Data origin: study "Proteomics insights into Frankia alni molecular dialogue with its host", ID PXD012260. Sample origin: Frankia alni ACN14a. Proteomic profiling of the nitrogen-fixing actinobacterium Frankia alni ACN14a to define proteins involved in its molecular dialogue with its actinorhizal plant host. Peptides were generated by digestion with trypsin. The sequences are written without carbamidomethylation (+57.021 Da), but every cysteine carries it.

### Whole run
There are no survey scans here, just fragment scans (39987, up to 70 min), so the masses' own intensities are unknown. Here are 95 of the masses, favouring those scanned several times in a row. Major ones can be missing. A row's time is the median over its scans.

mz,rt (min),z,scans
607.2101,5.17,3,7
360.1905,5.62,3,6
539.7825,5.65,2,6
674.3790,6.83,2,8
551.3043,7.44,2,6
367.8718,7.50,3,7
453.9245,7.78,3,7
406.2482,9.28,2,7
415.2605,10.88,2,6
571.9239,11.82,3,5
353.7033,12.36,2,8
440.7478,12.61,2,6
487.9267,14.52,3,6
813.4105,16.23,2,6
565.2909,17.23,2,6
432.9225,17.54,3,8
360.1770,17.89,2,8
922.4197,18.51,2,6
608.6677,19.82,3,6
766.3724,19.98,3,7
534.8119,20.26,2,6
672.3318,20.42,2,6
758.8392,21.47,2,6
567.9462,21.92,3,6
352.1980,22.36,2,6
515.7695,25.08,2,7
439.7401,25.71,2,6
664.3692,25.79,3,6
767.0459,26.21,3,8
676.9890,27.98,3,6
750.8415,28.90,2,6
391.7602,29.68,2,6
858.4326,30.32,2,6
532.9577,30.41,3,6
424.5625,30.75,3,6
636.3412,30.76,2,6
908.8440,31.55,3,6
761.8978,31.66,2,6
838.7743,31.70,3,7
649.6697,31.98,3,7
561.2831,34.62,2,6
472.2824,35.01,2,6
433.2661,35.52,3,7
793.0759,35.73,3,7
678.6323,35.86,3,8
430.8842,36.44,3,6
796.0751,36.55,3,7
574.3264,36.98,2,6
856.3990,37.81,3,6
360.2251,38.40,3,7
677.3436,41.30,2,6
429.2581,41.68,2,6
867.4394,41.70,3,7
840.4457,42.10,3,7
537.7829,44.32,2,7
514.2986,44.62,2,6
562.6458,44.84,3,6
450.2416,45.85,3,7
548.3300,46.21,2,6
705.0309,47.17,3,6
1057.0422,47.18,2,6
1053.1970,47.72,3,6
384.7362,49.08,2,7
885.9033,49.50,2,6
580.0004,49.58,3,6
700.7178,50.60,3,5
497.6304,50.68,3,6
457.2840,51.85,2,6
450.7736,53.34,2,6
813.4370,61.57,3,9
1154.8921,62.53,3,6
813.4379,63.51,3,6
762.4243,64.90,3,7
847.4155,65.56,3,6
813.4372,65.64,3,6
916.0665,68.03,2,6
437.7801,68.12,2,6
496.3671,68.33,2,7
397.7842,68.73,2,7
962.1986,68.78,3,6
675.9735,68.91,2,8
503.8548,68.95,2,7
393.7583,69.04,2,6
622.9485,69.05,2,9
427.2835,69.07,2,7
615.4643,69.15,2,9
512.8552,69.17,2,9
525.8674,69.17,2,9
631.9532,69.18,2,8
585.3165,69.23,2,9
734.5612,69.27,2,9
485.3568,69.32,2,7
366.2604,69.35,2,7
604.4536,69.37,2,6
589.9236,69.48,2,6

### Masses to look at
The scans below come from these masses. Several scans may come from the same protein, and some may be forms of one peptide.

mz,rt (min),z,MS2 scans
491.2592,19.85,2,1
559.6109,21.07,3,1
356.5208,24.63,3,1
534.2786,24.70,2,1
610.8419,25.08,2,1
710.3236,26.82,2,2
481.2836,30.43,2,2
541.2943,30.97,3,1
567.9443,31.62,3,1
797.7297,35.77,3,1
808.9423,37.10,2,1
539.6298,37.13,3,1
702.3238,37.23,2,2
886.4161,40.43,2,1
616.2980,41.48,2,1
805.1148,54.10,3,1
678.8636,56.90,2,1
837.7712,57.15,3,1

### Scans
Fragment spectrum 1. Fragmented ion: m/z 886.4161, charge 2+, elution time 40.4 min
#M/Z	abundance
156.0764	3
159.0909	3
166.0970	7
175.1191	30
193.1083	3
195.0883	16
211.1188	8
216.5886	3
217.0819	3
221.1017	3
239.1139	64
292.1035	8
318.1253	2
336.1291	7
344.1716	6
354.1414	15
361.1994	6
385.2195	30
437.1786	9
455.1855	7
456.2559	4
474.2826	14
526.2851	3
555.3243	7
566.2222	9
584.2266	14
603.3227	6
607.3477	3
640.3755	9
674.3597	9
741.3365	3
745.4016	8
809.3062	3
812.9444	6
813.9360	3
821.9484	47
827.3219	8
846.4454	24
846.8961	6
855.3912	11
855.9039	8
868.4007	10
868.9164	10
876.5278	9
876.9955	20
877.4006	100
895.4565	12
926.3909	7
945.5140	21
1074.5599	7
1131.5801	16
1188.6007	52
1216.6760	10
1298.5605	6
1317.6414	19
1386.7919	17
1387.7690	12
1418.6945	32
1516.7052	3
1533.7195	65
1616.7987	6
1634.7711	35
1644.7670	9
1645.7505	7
Interpreted peaks: 175.1191 y1, 361.1994 y2, 474.2826 y3, 603.3227 y4, 674.3597 y5, 745.4016 y6, 846.4454 y7, 945.5140 y8, 1074.5599 y9, 1131.5801 y10, 1188.6007 y11, 1317.6414 y12, 1418.6945 y13, 1533.7195 y14, 1634.7711 y15, 239.1139 b2, 354.1414 b3, 455.1855 b4, 584.2266 b5, 827.3219 b8, 926.3909 b9, 1298.5605 b13, 344.1716 y2-NH3, 1516.7052 y14-NH3, 221.1017 b2-H2O, 336.1291 b3-H2O, 437.1786 b4-H2O, 566.2222 b5-H2O, 809.3062 b8-H2O, 211.1188 a2, 877.4006 precursor-H2O++, 217.0819 int(TD), 159.0909 Imm-W
Call: HTDTEGGEVTAAELWR, 0.99
From: 2-isopropylmalate synthase (leuA, Q0RDJ1)
Apparently also in the isolation window: RLDAVPGADRLPYSLK (2+, m/z 886.00): 385.2195 b3, 456.2559 b4, 555.3243 b5, 607.3477 y5, 876.5278 y7, 1216.6760 y11

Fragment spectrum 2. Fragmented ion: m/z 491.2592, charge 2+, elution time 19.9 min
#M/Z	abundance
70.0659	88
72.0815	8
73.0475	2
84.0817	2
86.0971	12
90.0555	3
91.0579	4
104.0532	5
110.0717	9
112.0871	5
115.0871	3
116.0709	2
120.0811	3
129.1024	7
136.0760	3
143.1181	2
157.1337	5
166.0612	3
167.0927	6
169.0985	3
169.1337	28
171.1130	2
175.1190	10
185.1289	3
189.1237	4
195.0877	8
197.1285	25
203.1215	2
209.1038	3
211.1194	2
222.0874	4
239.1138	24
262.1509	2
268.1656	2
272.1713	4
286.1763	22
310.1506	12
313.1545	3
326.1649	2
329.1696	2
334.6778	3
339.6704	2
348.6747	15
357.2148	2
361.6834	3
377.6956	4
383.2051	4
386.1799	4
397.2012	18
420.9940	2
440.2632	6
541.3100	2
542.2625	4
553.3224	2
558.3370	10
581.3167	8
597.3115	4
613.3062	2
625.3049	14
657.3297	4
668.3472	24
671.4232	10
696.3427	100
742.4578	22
Interpreted peaks: 90.0555 y1, 189.1237 y2, 286.1763 y3, 357.2148 y4, 386.1799 b4, 625.3049 b7, 313.1545 b7++, 696.3427 b8, 348.6747 b8++, 397.2012 b9++, 171.1130 y2-H2O, 268.1656 y3-H2O, 339.6704 b8-H2O++, 597.3115 a7, 668.3472 a8, 169.0985 int(PA), 169.1337 int(PV-CO), 197.1285 int(PV), 70.0659 Imm-P, 72.0815 Imm-V, 112.0871 Imm-R-NH3
Call: DGGRPAAAPVA, 0.99
From: 2-isopropylmalate synthase (leuA, Q0RDJ1)
Apparently also in the isolation window: THALGLAAAR (2+, m/z 490.78): 175.1190 y1, 239.1138 b2, 310.1506 b3, 558.3370 y6, 671.4232 y7, 742.4578 y8

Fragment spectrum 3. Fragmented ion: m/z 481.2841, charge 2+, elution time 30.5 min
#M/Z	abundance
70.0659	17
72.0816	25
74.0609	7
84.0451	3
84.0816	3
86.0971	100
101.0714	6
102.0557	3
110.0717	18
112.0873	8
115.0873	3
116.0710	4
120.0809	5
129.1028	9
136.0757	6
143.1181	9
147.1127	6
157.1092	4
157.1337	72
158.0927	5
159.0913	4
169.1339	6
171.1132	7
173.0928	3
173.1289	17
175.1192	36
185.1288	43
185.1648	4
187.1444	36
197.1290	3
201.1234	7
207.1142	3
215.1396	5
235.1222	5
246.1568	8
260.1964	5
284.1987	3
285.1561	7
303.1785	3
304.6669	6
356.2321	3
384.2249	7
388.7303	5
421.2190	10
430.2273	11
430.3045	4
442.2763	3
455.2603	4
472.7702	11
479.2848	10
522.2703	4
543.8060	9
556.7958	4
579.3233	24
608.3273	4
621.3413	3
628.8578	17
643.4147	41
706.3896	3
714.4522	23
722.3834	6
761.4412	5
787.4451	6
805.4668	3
Interpreted peaks: 175.1192 y1, 706.3896 y6, 805.4668 y7, 787.4451 b7, 157.1092 y1-H2O, 158.0927 y1-NH3, 472.7702 precursor-NH3++, 72.0816 Imm-V, 86.0971 Imm-L/I, 112.0873 Imm-R-NH3, 120.0809 Imm-F
Call: RVVFGLDR, 0.60
From: 2-isopropylmalate synthase (leuA, Q0RDJ1), if the peptide is right

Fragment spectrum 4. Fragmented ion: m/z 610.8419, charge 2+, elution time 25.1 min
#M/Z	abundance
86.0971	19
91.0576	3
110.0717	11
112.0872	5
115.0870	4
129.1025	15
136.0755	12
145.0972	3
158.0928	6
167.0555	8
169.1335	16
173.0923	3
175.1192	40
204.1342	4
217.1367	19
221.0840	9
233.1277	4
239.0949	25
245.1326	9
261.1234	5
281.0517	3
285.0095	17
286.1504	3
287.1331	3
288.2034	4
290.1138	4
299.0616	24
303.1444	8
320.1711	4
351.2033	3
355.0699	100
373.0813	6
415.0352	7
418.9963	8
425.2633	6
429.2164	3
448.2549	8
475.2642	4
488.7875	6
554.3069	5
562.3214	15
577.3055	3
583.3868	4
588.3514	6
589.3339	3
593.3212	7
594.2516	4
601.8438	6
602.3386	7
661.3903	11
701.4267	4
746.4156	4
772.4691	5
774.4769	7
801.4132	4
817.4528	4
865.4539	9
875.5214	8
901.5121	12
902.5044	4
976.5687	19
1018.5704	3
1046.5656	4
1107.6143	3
Interpreted peaks: 175.1192 y1, 475.2642 y5, 588.3514 y6, 701.4267 y7, 772.4691 y8, 901.5121 y9, 320.1711 b2, 746.4156 b6, 817.4528 b7, 1046.5656 b10, 158.0928 y1-NH3, 286.1504 y3-NH3, 303.1444 b2-NH3, 1018.5704 a10, 601.8438 precursor-H2O++, 602.3386 precursor-NH3++, 86.0971 Imm-L/I, 112.0872 Imm-R-NH3, 136.0755 Imm-Y
Call: YREALLATGAR, 0.99
From: Uncharacterized protein (FRAAL3169, Q0RKZ2)

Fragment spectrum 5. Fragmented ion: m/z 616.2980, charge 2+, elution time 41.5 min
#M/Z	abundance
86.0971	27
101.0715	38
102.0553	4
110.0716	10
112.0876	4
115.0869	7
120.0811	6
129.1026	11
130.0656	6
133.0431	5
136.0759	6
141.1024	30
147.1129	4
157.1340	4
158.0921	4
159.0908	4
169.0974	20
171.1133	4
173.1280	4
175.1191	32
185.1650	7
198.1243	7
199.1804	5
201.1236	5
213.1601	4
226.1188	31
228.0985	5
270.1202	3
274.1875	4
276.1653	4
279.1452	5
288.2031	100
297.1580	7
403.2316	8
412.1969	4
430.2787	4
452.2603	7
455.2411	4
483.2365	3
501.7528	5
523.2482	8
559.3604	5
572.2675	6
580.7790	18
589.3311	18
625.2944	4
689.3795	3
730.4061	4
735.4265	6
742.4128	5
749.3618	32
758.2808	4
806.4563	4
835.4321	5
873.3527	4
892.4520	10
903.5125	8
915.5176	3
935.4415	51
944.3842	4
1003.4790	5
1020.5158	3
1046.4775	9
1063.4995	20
Interpreted peaks: 175.1191 y1, 288.2031 y2, 403.2316 y3, 589.3311 y5, 749.3618 y6, 935.4415 y7, 1063.4995 y8, 580.7790 y9++, 169.0974 b2, 297.1580 b3, 483.2365 b4, 158.0921 y1-NH3, 1046.4775 y8-NH3, 523.2482 y8-H2O++, 572.2675 y9-NH3++, 279.1452 b3-H2O, 141.1024 a2, 455.2411 a4, 198.1243 int(PQ-CO), 226.1188 int(PQ), 412.1969 int(PQW), 86.0971 Imm-L/I, 101.0715 Imm-Q, 112.0876 Imm-R-NH3, 133.0431 Imm-C(cam), 159.0908 Imm-W
Call: APQWCSVDLR, 0.99
From: 2-isopropylmalate synthase (leuA, Q0RDJ1)

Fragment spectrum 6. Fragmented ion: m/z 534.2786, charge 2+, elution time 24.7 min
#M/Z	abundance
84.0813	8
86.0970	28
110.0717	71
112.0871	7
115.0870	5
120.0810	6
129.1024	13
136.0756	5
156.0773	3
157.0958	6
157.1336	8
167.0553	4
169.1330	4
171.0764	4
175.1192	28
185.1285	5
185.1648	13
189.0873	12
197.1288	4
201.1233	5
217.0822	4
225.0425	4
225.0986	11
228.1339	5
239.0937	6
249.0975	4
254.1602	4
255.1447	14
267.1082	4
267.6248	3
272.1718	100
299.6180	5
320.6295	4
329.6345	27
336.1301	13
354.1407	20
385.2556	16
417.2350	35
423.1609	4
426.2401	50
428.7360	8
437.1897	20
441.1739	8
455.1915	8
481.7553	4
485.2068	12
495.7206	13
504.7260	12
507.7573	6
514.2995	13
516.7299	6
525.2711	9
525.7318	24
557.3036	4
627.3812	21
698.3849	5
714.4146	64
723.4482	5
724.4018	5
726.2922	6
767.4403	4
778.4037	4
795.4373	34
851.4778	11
Interpreted peaks: 175.1192 y1, 272.1718 y2, 385.2556 y3, 514.2995 y4, 627.3812 y5, 714.4146 y6, 851.4778 y7, 426.2401 y7++, 217.0822 b2, 354.1407 b3, 441.1739 b4, 254.1602 y2-H2O, 255.1447 y2-NH3, 417.2350 y7-H2O++, 481.7553 y8-H2O++, 336.1301 b3-H2O, 423.1609 b4-H2O, 189.0873 a2, 525.2711 precursor-H2O++, 201.1233 int(SL), 225.0986 int(HS), 249.0975 int(EH-H2O), 267.1082 int(EH), 86.0970 Imm-L/I, 110.0717 Imm-H, 112.0871 Imm-R-NH3
Call: SEHSLELPR, 0.99
From: 2-isopropylmalate synthase (leuA, Q0RDJ1)

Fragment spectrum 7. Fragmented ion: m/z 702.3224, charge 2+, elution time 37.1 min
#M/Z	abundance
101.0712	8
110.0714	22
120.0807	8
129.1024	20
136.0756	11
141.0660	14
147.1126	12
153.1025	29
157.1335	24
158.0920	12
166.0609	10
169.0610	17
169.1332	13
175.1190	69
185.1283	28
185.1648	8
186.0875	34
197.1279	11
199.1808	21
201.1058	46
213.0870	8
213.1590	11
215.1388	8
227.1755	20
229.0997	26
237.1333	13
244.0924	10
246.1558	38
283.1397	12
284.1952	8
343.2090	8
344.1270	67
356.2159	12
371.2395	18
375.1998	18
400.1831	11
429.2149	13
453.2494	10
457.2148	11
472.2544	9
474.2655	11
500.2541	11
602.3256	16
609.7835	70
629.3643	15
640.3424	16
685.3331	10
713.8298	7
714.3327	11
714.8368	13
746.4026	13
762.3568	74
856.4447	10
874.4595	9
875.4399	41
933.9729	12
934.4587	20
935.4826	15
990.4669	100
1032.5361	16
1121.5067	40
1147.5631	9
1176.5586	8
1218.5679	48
Interpreted peaks: 175.1190 y1, 246.1558 y2, 375.1998 y3, 474.2655 y4, 602.3256 y5, 762.3568 y6, 875.4399 y7, 990.4669 y8, 1121.5067 y9, 1218.5679 y10, 609.7835 y10++, 186.0875 b2, 283.1397 b3, 429.2149 y7-H2O++, 169.0610 b2-NH3, 158.0920 a2, 201.1058 int(PM-CO), 229.0997 int(PM), 344.1270 int(PMD), 457.2148 int(PMDI), 101.0712 Imm-Q
Call: ANPMDICQVEAR, 0.99
From: Uncharacterized protein (FRAAL3169, Q0RKZ2)
Apparently also in the isolation window: LAADGTQTELLDR (2+, m/z 701.87): 185.1283 b2, 746.4026 y6, 874.4595 y7, 1032.5361 y9, 1147.5631 y10

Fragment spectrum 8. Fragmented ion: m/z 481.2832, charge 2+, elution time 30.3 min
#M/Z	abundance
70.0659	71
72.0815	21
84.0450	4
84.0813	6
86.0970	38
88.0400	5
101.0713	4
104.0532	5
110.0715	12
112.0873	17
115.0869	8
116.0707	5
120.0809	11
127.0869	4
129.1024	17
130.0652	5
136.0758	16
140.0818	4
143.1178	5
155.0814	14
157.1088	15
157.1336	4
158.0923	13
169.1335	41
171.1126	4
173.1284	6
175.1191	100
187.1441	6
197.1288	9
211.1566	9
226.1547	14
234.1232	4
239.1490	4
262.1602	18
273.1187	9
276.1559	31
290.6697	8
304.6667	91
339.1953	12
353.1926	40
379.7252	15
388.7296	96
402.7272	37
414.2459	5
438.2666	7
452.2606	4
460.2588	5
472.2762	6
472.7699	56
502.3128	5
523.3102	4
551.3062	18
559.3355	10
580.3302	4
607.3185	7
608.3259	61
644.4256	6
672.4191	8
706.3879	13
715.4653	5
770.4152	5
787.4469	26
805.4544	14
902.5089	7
Interpreted peaks: 175.1191 y1, 607.3185 y5, 706.3879 y6, 805.4544 y7, 502.3128 b4, 559.3355 b5, 672.4191 b6, 787.4469 b7, 157.1088 y1-H2O, 158.0923 y1-NH3, 273.1187 y2-NH3, 239.1490 b2-NH3, 770.4152 b7-NH3, 644.4256 a6, 472.2762 precursor-H2O++, 472.7699 precursor-NH3++, 72.0815 Imm-V, 86.0970 Imm-L/I, 88.0400 Imm-D, 112.0873 Imm-R-NH3, 120.0809 Imm-F
Call: RVVFGLDR, 0.99
From: 2-isopropylmalate synthase (leuA, Q0RDJ1)

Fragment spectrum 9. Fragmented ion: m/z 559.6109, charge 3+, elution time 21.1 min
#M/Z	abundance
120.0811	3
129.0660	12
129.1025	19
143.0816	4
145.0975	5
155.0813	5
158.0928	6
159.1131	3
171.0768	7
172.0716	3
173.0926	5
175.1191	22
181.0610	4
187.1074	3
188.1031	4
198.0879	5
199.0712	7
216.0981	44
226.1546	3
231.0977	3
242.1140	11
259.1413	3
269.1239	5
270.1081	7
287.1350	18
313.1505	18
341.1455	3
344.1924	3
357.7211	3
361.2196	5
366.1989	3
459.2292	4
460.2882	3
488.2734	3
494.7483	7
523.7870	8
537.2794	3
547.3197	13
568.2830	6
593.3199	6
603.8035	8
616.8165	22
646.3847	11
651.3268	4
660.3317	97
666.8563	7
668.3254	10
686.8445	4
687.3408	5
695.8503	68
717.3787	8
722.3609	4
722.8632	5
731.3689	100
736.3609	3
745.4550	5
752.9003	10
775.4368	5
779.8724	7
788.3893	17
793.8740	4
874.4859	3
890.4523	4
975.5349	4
Interpreted peaks: 175.1191 y1, 361.2196 y3, 460.2882 y4, 547.3197 y5, 646.3847 y6, 775.4368 y7, 890.4523 y8, 523.7870 y9++, 616.8165 y11++, 660.3317 y12++, 695.8503 y13++, 731.3689 y14++, 788.3893 y15++, 216.0981 b2, 287.1350 b3, 158.0928 y1-NH3, 344.1924 y3-NH3, 651.3268 y12-H2O++, 686.8445 y13-H2O++, 687.3408 y13-NH3++, 722.3609 y14-H2O++, 779.8724 y15-NH3++, 198.0879 b2-H2O, 199.0712 b2-NH3, 269.1239 b3-H2O, 270.1081 b3-NH3, 341.1455 b4-NH3, 188.1031 a2, 259.1413 a3, 143.0816 int(AA), 159.1131 int(VS-CO), 187.1074 int(VS), 722.8632 y14-H2O++ isotope
Call: TNAASGERDEVSVSVR, 0.99
From: 2-isopropylmalate synthase (leuA, Q0RDJ1)

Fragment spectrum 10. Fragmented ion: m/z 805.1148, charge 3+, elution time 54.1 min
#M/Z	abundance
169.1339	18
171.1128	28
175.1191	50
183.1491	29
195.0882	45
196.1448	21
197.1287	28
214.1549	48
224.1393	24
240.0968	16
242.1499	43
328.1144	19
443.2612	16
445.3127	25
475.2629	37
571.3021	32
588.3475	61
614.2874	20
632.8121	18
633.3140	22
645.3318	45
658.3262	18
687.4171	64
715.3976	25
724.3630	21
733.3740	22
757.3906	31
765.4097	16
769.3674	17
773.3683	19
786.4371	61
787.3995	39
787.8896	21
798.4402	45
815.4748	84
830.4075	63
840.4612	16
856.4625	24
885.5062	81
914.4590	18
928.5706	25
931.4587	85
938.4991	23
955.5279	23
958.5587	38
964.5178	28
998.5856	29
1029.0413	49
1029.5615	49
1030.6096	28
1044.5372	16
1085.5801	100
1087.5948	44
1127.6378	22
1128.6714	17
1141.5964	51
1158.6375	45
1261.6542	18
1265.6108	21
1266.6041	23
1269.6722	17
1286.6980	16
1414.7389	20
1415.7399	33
Interpreted peaks: 175.1191 y1, 475.2629 y4, 588.3475 y5, 687.4171 y6, 815.4748 y7, 1128.6714 y10, 242.1499 b2, 571.3021 b5, 955.5279 b8, 224.1393 b2-H2O, 938.4991 b8-NH3, 1265.6108 b11-NH3, 632.8121 b11-H2O++, 214.1549 a2, 328.1144 int(PDD), 633.3140 b11-H2O++ isotope, 1266.6041 b11-NH3 isotope
Call: QLIESDRIPDDVTIQVLTQAR via the M+3 peak, 0.90
From: 2-isopropylmalate synthase (leuA, Q0RDJ1)

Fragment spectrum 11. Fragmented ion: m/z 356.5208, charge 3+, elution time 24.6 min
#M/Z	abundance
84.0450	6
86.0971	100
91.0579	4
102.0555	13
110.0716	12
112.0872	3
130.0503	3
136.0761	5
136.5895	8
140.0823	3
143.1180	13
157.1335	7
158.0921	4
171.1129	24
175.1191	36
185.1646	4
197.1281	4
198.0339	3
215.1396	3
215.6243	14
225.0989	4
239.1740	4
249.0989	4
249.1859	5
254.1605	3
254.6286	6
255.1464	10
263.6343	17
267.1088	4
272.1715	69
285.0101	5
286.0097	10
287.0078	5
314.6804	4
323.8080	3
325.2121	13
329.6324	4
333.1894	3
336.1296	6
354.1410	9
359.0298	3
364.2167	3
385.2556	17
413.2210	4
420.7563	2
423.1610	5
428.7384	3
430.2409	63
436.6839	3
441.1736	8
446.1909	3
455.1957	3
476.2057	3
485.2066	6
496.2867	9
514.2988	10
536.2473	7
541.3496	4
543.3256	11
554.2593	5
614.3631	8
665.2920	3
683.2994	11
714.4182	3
Same neutral mass as scan 6, in a different charge state and at about the same time. Recurring here: scan 6's b3, b4, y1, y2, y3, y4 and y6.
Interpreted peaks: 175.1191 y1, 272.1715 y2, 136.5895 y2++, 385.2556 y3, 514.2988 y4, 714.4182 y6, 354.1410 b3, 441.1736 b4, 554.2593 b5, 683.2994 b6, 158.0921 y1-NH3, 254.1605 y2-H2O, 255.1464 y2-NH3, 496.2867 y4-H2O, 336.1296 b3-H2O, 423.1610 b4-H2O, 536.2473 b5-H2O, 665.2920 b6-H2O, 225.0989 int(HS), 249.0989 int(EH-H2O), 267.1088 int(EH), 84.0450 Imm-E-H2O, 86.0971 Imm-L/I, 102.0555 Imm-E, 110.0716 Imm-H, 112.0872 Imm-R-NH3
Call: SEHSLELPR, 0.99
From: 2-isopropylmalate synthase (leuA, Q0RDJ1)

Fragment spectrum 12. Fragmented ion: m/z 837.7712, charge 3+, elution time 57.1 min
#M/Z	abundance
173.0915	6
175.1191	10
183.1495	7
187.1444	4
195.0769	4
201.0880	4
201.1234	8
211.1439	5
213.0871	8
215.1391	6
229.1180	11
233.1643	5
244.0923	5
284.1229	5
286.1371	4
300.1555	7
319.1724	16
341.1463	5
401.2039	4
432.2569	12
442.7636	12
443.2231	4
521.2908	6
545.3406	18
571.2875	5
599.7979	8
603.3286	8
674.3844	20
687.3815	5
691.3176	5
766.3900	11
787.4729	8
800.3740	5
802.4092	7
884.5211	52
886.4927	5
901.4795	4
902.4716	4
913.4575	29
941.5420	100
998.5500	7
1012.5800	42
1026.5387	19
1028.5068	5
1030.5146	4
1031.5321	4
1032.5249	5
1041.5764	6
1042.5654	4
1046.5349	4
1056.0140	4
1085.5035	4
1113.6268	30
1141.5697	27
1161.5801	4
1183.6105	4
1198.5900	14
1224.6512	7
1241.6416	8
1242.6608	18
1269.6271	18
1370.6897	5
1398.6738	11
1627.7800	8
Interpreted peaks: 175.1191 y1, 319.1724 y3, 432.2569 y4, 545.3406 y5, 674.3844 y6, 787.4729 y7, 884.5211 y8, 442.7636 y8++, 941.5420 y9, 1012.5800 y10, 1113.6268 y11, 1242.6608 y12, 603.3286 b5, 766.3900 b6, 913.4575 b7, 1026.5387 b8, 1141.5697 b9, 571.2875 b9++, 1198.5900 b10, 599.7979 b10++, 1269.6271 b11, 1398.6738 b12, 1627.7800 b15, 1224.6512 y12-H2O, 233.1643 a2, 998.5500 a8, 173.0915 int(TA), 183.1495 int(PL-CO), 201.0880 int(AE), 201.1234 int(LD-CO), 211.1439 int(PL), 229.1180 int(LD), 244.0923 int(DGA)
Call: IFRGEYFLDGAETAGPLELLGSR, 0.99
From: 2-isopropylmalate synthase (leuA, Q0RDJ1)

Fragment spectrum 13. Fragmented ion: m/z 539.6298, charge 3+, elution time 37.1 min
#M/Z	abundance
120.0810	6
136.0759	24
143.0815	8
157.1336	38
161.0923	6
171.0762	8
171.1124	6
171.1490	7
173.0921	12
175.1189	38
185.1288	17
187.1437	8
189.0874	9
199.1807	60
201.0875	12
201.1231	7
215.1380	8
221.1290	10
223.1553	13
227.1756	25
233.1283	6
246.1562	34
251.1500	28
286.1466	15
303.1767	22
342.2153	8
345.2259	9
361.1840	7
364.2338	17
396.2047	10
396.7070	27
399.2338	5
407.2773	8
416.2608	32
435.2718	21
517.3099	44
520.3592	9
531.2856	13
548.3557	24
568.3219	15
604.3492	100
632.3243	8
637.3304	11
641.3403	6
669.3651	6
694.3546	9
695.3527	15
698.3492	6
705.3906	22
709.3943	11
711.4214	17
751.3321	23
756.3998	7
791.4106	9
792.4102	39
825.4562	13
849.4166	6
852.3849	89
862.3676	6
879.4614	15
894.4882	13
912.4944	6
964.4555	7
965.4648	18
Interpreted peaks: 175.1189 y1, 303.1767 y2, 416.2608 y3, 517.3099 y4, 604.3492 y5, 705.3906 y6, 792.4102 y7, 185.1288 b2, 435.2718 b4, 548.3557 b5, 711.4214 b6, 825.4562 b7, 912.4944 b8, 286.1466 y2-NH3, 399.2338 y3-NH3, 894.4882 b8-H2O, 157.1336 a2, 407.2773 a4, 520.3592 a5, 161.0923 int(ST-CO), 171.0762 int(ST-H2O), 187.1437 int(TL-CO), 189.0874 int(ST), 215.1380 int(TL), 223.1553 int(IH-CO), 251.1500 int(IH), 364.2338 int(LIH), 136.0759 Imm-Y
Call: ALIHLYNSTSTLQR, 0.99
From: 2-isopropylmalate synthase (leuA, Q0RDJ1)
Apparently also in the isolation window: ILTFNEDAR (2+, m/z 539.78): 227.1756 b2, 246.1562 y2, 361.1840 y3, 751.3321 y6, 852.3849 y7, 965.4648 y8

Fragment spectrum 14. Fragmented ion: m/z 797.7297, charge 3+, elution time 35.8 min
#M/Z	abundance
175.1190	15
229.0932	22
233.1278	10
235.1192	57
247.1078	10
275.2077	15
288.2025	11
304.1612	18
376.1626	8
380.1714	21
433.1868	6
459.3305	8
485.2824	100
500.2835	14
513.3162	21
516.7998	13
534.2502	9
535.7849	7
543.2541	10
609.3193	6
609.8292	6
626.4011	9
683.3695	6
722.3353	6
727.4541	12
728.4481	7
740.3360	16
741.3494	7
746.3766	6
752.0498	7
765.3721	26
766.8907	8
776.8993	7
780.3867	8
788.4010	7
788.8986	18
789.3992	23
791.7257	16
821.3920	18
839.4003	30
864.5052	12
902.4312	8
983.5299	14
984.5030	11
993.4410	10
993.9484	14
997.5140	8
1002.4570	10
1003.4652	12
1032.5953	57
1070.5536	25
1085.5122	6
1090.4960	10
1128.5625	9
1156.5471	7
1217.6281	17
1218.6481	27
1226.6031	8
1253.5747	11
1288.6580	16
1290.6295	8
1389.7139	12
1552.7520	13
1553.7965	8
Interpreted peaks: 275.2077 y2, 459.3305 y4, 983.5299 y9, 1070.5536 y10, 535.7849 y10++, 1217.6281 y11, 609.3193 y11++, 1288.6580 y12, 1389.7139 y13, 1552.7520 y14, 776.8993 y14++, 997.5140 y19++, 235.1192 b2, 740.3360 b7, 839.4003 b8, 1002.4570 b9, 380.1714 b3-H2O, 722.3353 b7-H2O, 821.3920 b8-H2O, 1085.5122 b10-H2O, 543.2541 b10-H2O++, 1156.5471 b11-H2O, 993.4410 b19-H2O++, 993.9484 b19-NH3++, 791.7257 precursor-H2O+++
Call: HPYGGDLVYTAFSGSHQDAIKK, 0.99
From: 2-isopropylmalate synthase (leuA, Q0RDJ1)

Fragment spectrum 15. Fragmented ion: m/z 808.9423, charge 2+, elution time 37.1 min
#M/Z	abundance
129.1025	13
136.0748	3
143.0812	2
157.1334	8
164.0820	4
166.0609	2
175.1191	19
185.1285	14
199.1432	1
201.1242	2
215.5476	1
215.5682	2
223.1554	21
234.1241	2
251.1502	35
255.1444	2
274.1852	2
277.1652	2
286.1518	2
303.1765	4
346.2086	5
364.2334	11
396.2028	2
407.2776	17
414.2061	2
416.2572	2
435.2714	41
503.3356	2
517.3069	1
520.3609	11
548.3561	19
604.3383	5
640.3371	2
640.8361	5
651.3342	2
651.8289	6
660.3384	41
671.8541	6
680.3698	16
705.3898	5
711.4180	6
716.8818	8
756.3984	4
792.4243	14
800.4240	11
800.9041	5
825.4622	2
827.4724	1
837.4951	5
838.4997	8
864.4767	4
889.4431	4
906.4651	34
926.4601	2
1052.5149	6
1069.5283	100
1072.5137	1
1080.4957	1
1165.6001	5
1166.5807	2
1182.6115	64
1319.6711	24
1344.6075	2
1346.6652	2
The same neutral mass as scan 13, at another charge and at about the same time. Shared peaks include scan 13's b7, y1, y2, y3, y4, y5, y6 and y7.
Interpreted peaks: 175.1191 y1, 303.1765 y2, 416.2572 y3, 517.3069 y4, 604.3383 y5, 705.3898 y6, 792.4243 y7, 906.4651 y8, 1069.5283 y9, 1182.6115 y10, 1319.6711 y11, 660.3384 y11++, 716.8818 y12++, 185.1285 b2, 435.2714 b4, 548.3561 b5, 711.4180 b6, 825.4622 b7, 286.1518 y2-NH3, 889.4431 y8-NH3, 651.3342 y11-H2O++, 651.8289 y11-NH3++, 157.1334 a2, 407.2776 a4, 520.3609 a5, 800.4240 precursor-NH3++, 223.1554 int(IH-CO), 251.1502 int(IH), 364.2334 int(LIH), 136.0748 Imm-Y
Call: ALIHLYNSTSTLQR, 0.99
From: 2-isopropylmalate synthase (leuA, Q0RDJ1)

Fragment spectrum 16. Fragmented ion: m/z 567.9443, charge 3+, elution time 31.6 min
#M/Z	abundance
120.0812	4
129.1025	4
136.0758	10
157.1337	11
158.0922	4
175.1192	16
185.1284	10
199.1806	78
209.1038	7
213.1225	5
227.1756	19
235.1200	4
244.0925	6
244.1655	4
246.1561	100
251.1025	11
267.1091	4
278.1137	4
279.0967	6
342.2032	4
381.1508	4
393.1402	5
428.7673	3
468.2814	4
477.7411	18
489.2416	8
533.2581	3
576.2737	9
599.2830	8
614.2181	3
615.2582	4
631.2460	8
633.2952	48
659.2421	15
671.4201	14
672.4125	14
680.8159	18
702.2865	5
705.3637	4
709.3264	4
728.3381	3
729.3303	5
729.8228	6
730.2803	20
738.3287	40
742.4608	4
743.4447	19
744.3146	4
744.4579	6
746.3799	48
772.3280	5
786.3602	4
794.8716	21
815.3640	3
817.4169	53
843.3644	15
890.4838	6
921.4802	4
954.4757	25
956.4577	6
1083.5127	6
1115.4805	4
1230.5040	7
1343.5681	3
Interpreted peaks: 175.1192 y1, 246.1561 y2, 489.2416 y5, 576.2737 y6, 633.2952 y7, 746.3799 y8, 817.4169 y9, 954.4757 y10, 477.7411 y10++, 1083.5127 y11, 599.2830 y12++, 680.8159 y13++, 738.3287 y14++, 794.8716 y15++, 227.1756 b2, 342.2032 b3, 158.0922 y1-NH3, 533.2581 y11-H2O++, 729.3303 y14-H2O++, 729.8228 y14-NH3++, 786.3602 y15-NH3++, 199.1806 a2, 157.1337 int(AL-CO), 185.1284 int(AL), 209.1038 int(HA), 244.0925 int(NE), 251.1025 int(DY-CO), 267.1091 int(EH), 278.1137 int(YN), 279.0967 int(DY), 381.1508 int(NEH), 393.1402 int(DYN), 136.0758 Imm-Y
Call: ILDYNEHALGSGADAR, 0.99
From: 2-isopropylmalate synthase (leuA, Q0RDJ1)

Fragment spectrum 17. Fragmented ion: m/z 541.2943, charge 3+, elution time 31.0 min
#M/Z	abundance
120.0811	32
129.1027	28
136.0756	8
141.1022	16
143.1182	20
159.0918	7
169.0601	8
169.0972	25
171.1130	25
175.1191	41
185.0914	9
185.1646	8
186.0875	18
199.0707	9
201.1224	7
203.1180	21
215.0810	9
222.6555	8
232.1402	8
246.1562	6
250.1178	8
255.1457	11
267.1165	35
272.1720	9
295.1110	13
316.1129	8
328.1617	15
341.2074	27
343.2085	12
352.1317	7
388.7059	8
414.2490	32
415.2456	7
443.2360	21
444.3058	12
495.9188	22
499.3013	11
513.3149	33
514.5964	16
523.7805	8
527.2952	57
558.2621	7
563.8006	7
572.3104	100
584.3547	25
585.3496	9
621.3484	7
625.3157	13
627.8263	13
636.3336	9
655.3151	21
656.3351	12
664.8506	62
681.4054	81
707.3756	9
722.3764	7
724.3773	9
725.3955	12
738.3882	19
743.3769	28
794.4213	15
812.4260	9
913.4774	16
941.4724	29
Interpreted peaks: 175.1191 y1, 272.1720 y2, 343.2085 y3, 414.2490 y4, 513.3149 y5, 584.3547 y6, 681.4054 y7, 341.2074 y7++, 527.2952 b5, 725.3955 b7, 812.4260 b8, 941.4724 b9, 724.3773 b15++, 255.1457 y2-NH3, 707.3756 b7-H2O, 794.4213 b8-H2O, 499.3013 a5, 913.4774 a9
Call: DRAALPTSEPAVAAPR, 0.99
From: 2-isopropylmalate synthase (leuA, Q0RDJ1)

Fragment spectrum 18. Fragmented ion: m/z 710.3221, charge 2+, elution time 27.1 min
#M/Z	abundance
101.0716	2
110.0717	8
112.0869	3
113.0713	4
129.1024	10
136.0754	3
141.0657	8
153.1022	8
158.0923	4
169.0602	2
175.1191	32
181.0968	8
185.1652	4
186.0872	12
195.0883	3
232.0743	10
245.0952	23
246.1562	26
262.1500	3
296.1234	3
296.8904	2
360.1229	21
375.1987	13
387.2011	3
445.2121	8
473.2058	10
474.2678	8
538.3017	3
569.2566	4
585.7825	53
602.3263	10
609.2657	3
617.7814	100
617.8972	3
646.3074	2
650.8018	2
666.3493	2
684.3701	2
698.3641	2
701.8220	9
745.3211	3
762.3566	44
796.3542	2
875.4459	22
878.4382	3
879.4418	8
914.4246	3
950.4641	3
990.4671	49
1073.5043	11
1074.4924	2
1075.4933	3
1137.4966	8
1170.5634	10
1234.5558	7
Against scan 7, this peptide measures about 16.00 Da heavier. The peaks in common include scan 7's y1, y2, y3, y4, y5, y6, y7 and y8. Moved by the same mass, divided by the ion's charge: scan 7's y9 to 1137.4966, y10 to 1234.5558, y10++ to 617.7814.
Interpreted peaks: 175.1191 y1, 246.1562 y2, 375.1987 y3, 474.2678 y4, 602.3263 y5, 762.3566 y6, 875.4459 y7, 990.4671 y8, 1137.4966 y9, 569.2566 y9++, 1234.5558 y10, 617.7814 y10++, 186.0872 b2, 1073.5043 y9-CH4SO, 1170.5634 y10-CH4SO, 585.7825 y10-CH4SO++, 609.2657 y10-NH3++, 169.0602 b2-NH3, 158.0923 a2, 245.0952 int(PM[+15.9949]), 360.1229 int(PM[+15.9949]D), 473.2058 int(PM[+15.9949]DI), 101.0716 Imm-Q, 112.0869 Imm-R-NH3
Call: ANPM[+15.9949]DICQVEAR, 0.99
From: Uncharacterized protein (FRAAL3169, Q0RKZ2)

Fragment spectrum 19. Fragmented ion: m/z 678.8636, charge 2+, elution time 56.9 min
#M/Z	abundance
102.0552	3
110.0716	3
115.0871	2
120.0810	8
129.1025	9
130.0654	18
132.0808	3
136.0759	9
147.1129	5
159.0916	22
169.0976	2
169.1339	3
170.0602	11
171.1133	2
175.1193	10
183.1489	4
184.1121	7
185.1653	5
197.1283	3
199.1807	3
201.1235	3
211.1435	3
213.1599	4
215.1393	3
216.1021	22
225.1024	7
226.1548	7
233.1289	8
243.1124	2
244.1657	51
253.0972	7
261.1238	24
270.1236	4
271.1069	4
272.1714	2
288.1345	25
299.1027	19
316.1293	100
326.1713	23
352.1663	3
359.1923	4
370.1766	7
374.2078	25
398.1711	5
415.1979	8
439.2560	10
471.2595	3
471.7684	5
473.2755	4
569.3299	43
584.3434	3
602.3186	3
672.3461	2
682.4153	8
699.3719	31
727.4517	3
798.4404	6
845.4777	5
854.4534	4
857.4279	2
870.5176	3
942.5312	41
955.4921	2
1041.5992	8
Interpreted peaks: 147.1129 y1, 244.1657 y2, 359.1923 y3, 569.3299 y5, 682.4153 y6, 845.4777 y7, 942.5312 y8, 471.7684 y8++, 1041.5992 y9, 316.1293 b2, 415.1979 b3, 129.1025 y1-H2O, 226.1548 y2-H2O, 288.1345 a2, 169.1339 int(VP-CO), 183.1489 int(LP-CO), 197.1283 int(VP), 211.1435 int(LP), 233.1289 int(PY-CO), 261.1238 int(PY), 326.1713 int(EVP), 374.2078 int(PYL), 439.2560 int(LPID), 471.2595 int(PYLP), 473.2755 int(VPYL), 584.3434 int(PYLPI), 699.3719 int(PYLPID), 102.0552 Imm-E, 136.0759 Imm-Y, 159.0916 Imm-W
Call: WEVPYLPIDPK, 0.99
From: 2-isopropylmalate synthase (leuA, Q0RDJ1)

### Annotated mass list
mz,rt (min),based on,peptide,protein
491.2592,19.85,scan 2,DGGRPAAAPVA,leuA
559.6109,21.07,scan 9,TNAASGERDEVSVSVR,leuA
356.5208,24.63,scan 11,SEHSLELPR,leuA
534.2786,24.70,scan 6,SEHSLELPR,leuA
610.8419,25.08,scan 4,YREALLATGAR,Uncharacterized protein (Q0RKZ2)
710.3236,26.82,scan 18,ANPM[+15.9949]DICQVEAR,Uncharacterized protein (Q0RKZ2)
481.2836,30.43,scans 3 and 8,RVVFGLDR,leuA
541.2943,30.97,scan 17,DRAALPTSEPAVAAPR,leuA
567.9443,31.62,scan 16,ILDYNEHALGSGADAR,leuA
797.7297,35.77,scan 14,HPYGGDLVYTAFSGSHQDAIKK,leuA
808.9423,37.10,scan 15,ALIHLYNSTSTLQR,leuA
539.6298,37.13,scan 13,ALIHLYNSTSTLQR,leuA
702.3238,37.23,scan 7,ANPMDICQVEAR,Uncharacterized protein (Q0RKZ2)
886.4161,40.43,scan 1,HTDTEGGEVTAAELWR,leuA
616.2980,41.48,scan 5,APQWCSVDLR,leuA
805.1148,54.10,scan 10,QLIESDRIPDDVTIQVLTQAR via the M+3 peak,leuA
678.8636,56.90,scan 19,WEVPYLPIDPK,leuA
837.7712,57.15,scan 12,IFRGEYFLDGAETAGPLELLGSR,leuA

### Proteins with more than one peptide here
- Scans 1, 2, 5, 6, 8, 9, 10, 11, 12, 13, 14, 15, 16, 17 and 19: 13 peptides of 2-isopropylmalate synthase (leuA, Q0RDJ1). These scans cover residues 45-54, 101-121, 138-159, 339-360, 373-383, 410-418, 431-485, 517-532 and 573-599 of its 599 residues. Scan 3 may belong here too.
- Scans 4, 7 and 18: 2 peptides of Uncharacterized protein (FRAAL3169, Q0RKZ2). These scans cover residues 109-120 and 324-334 of its 391 residues.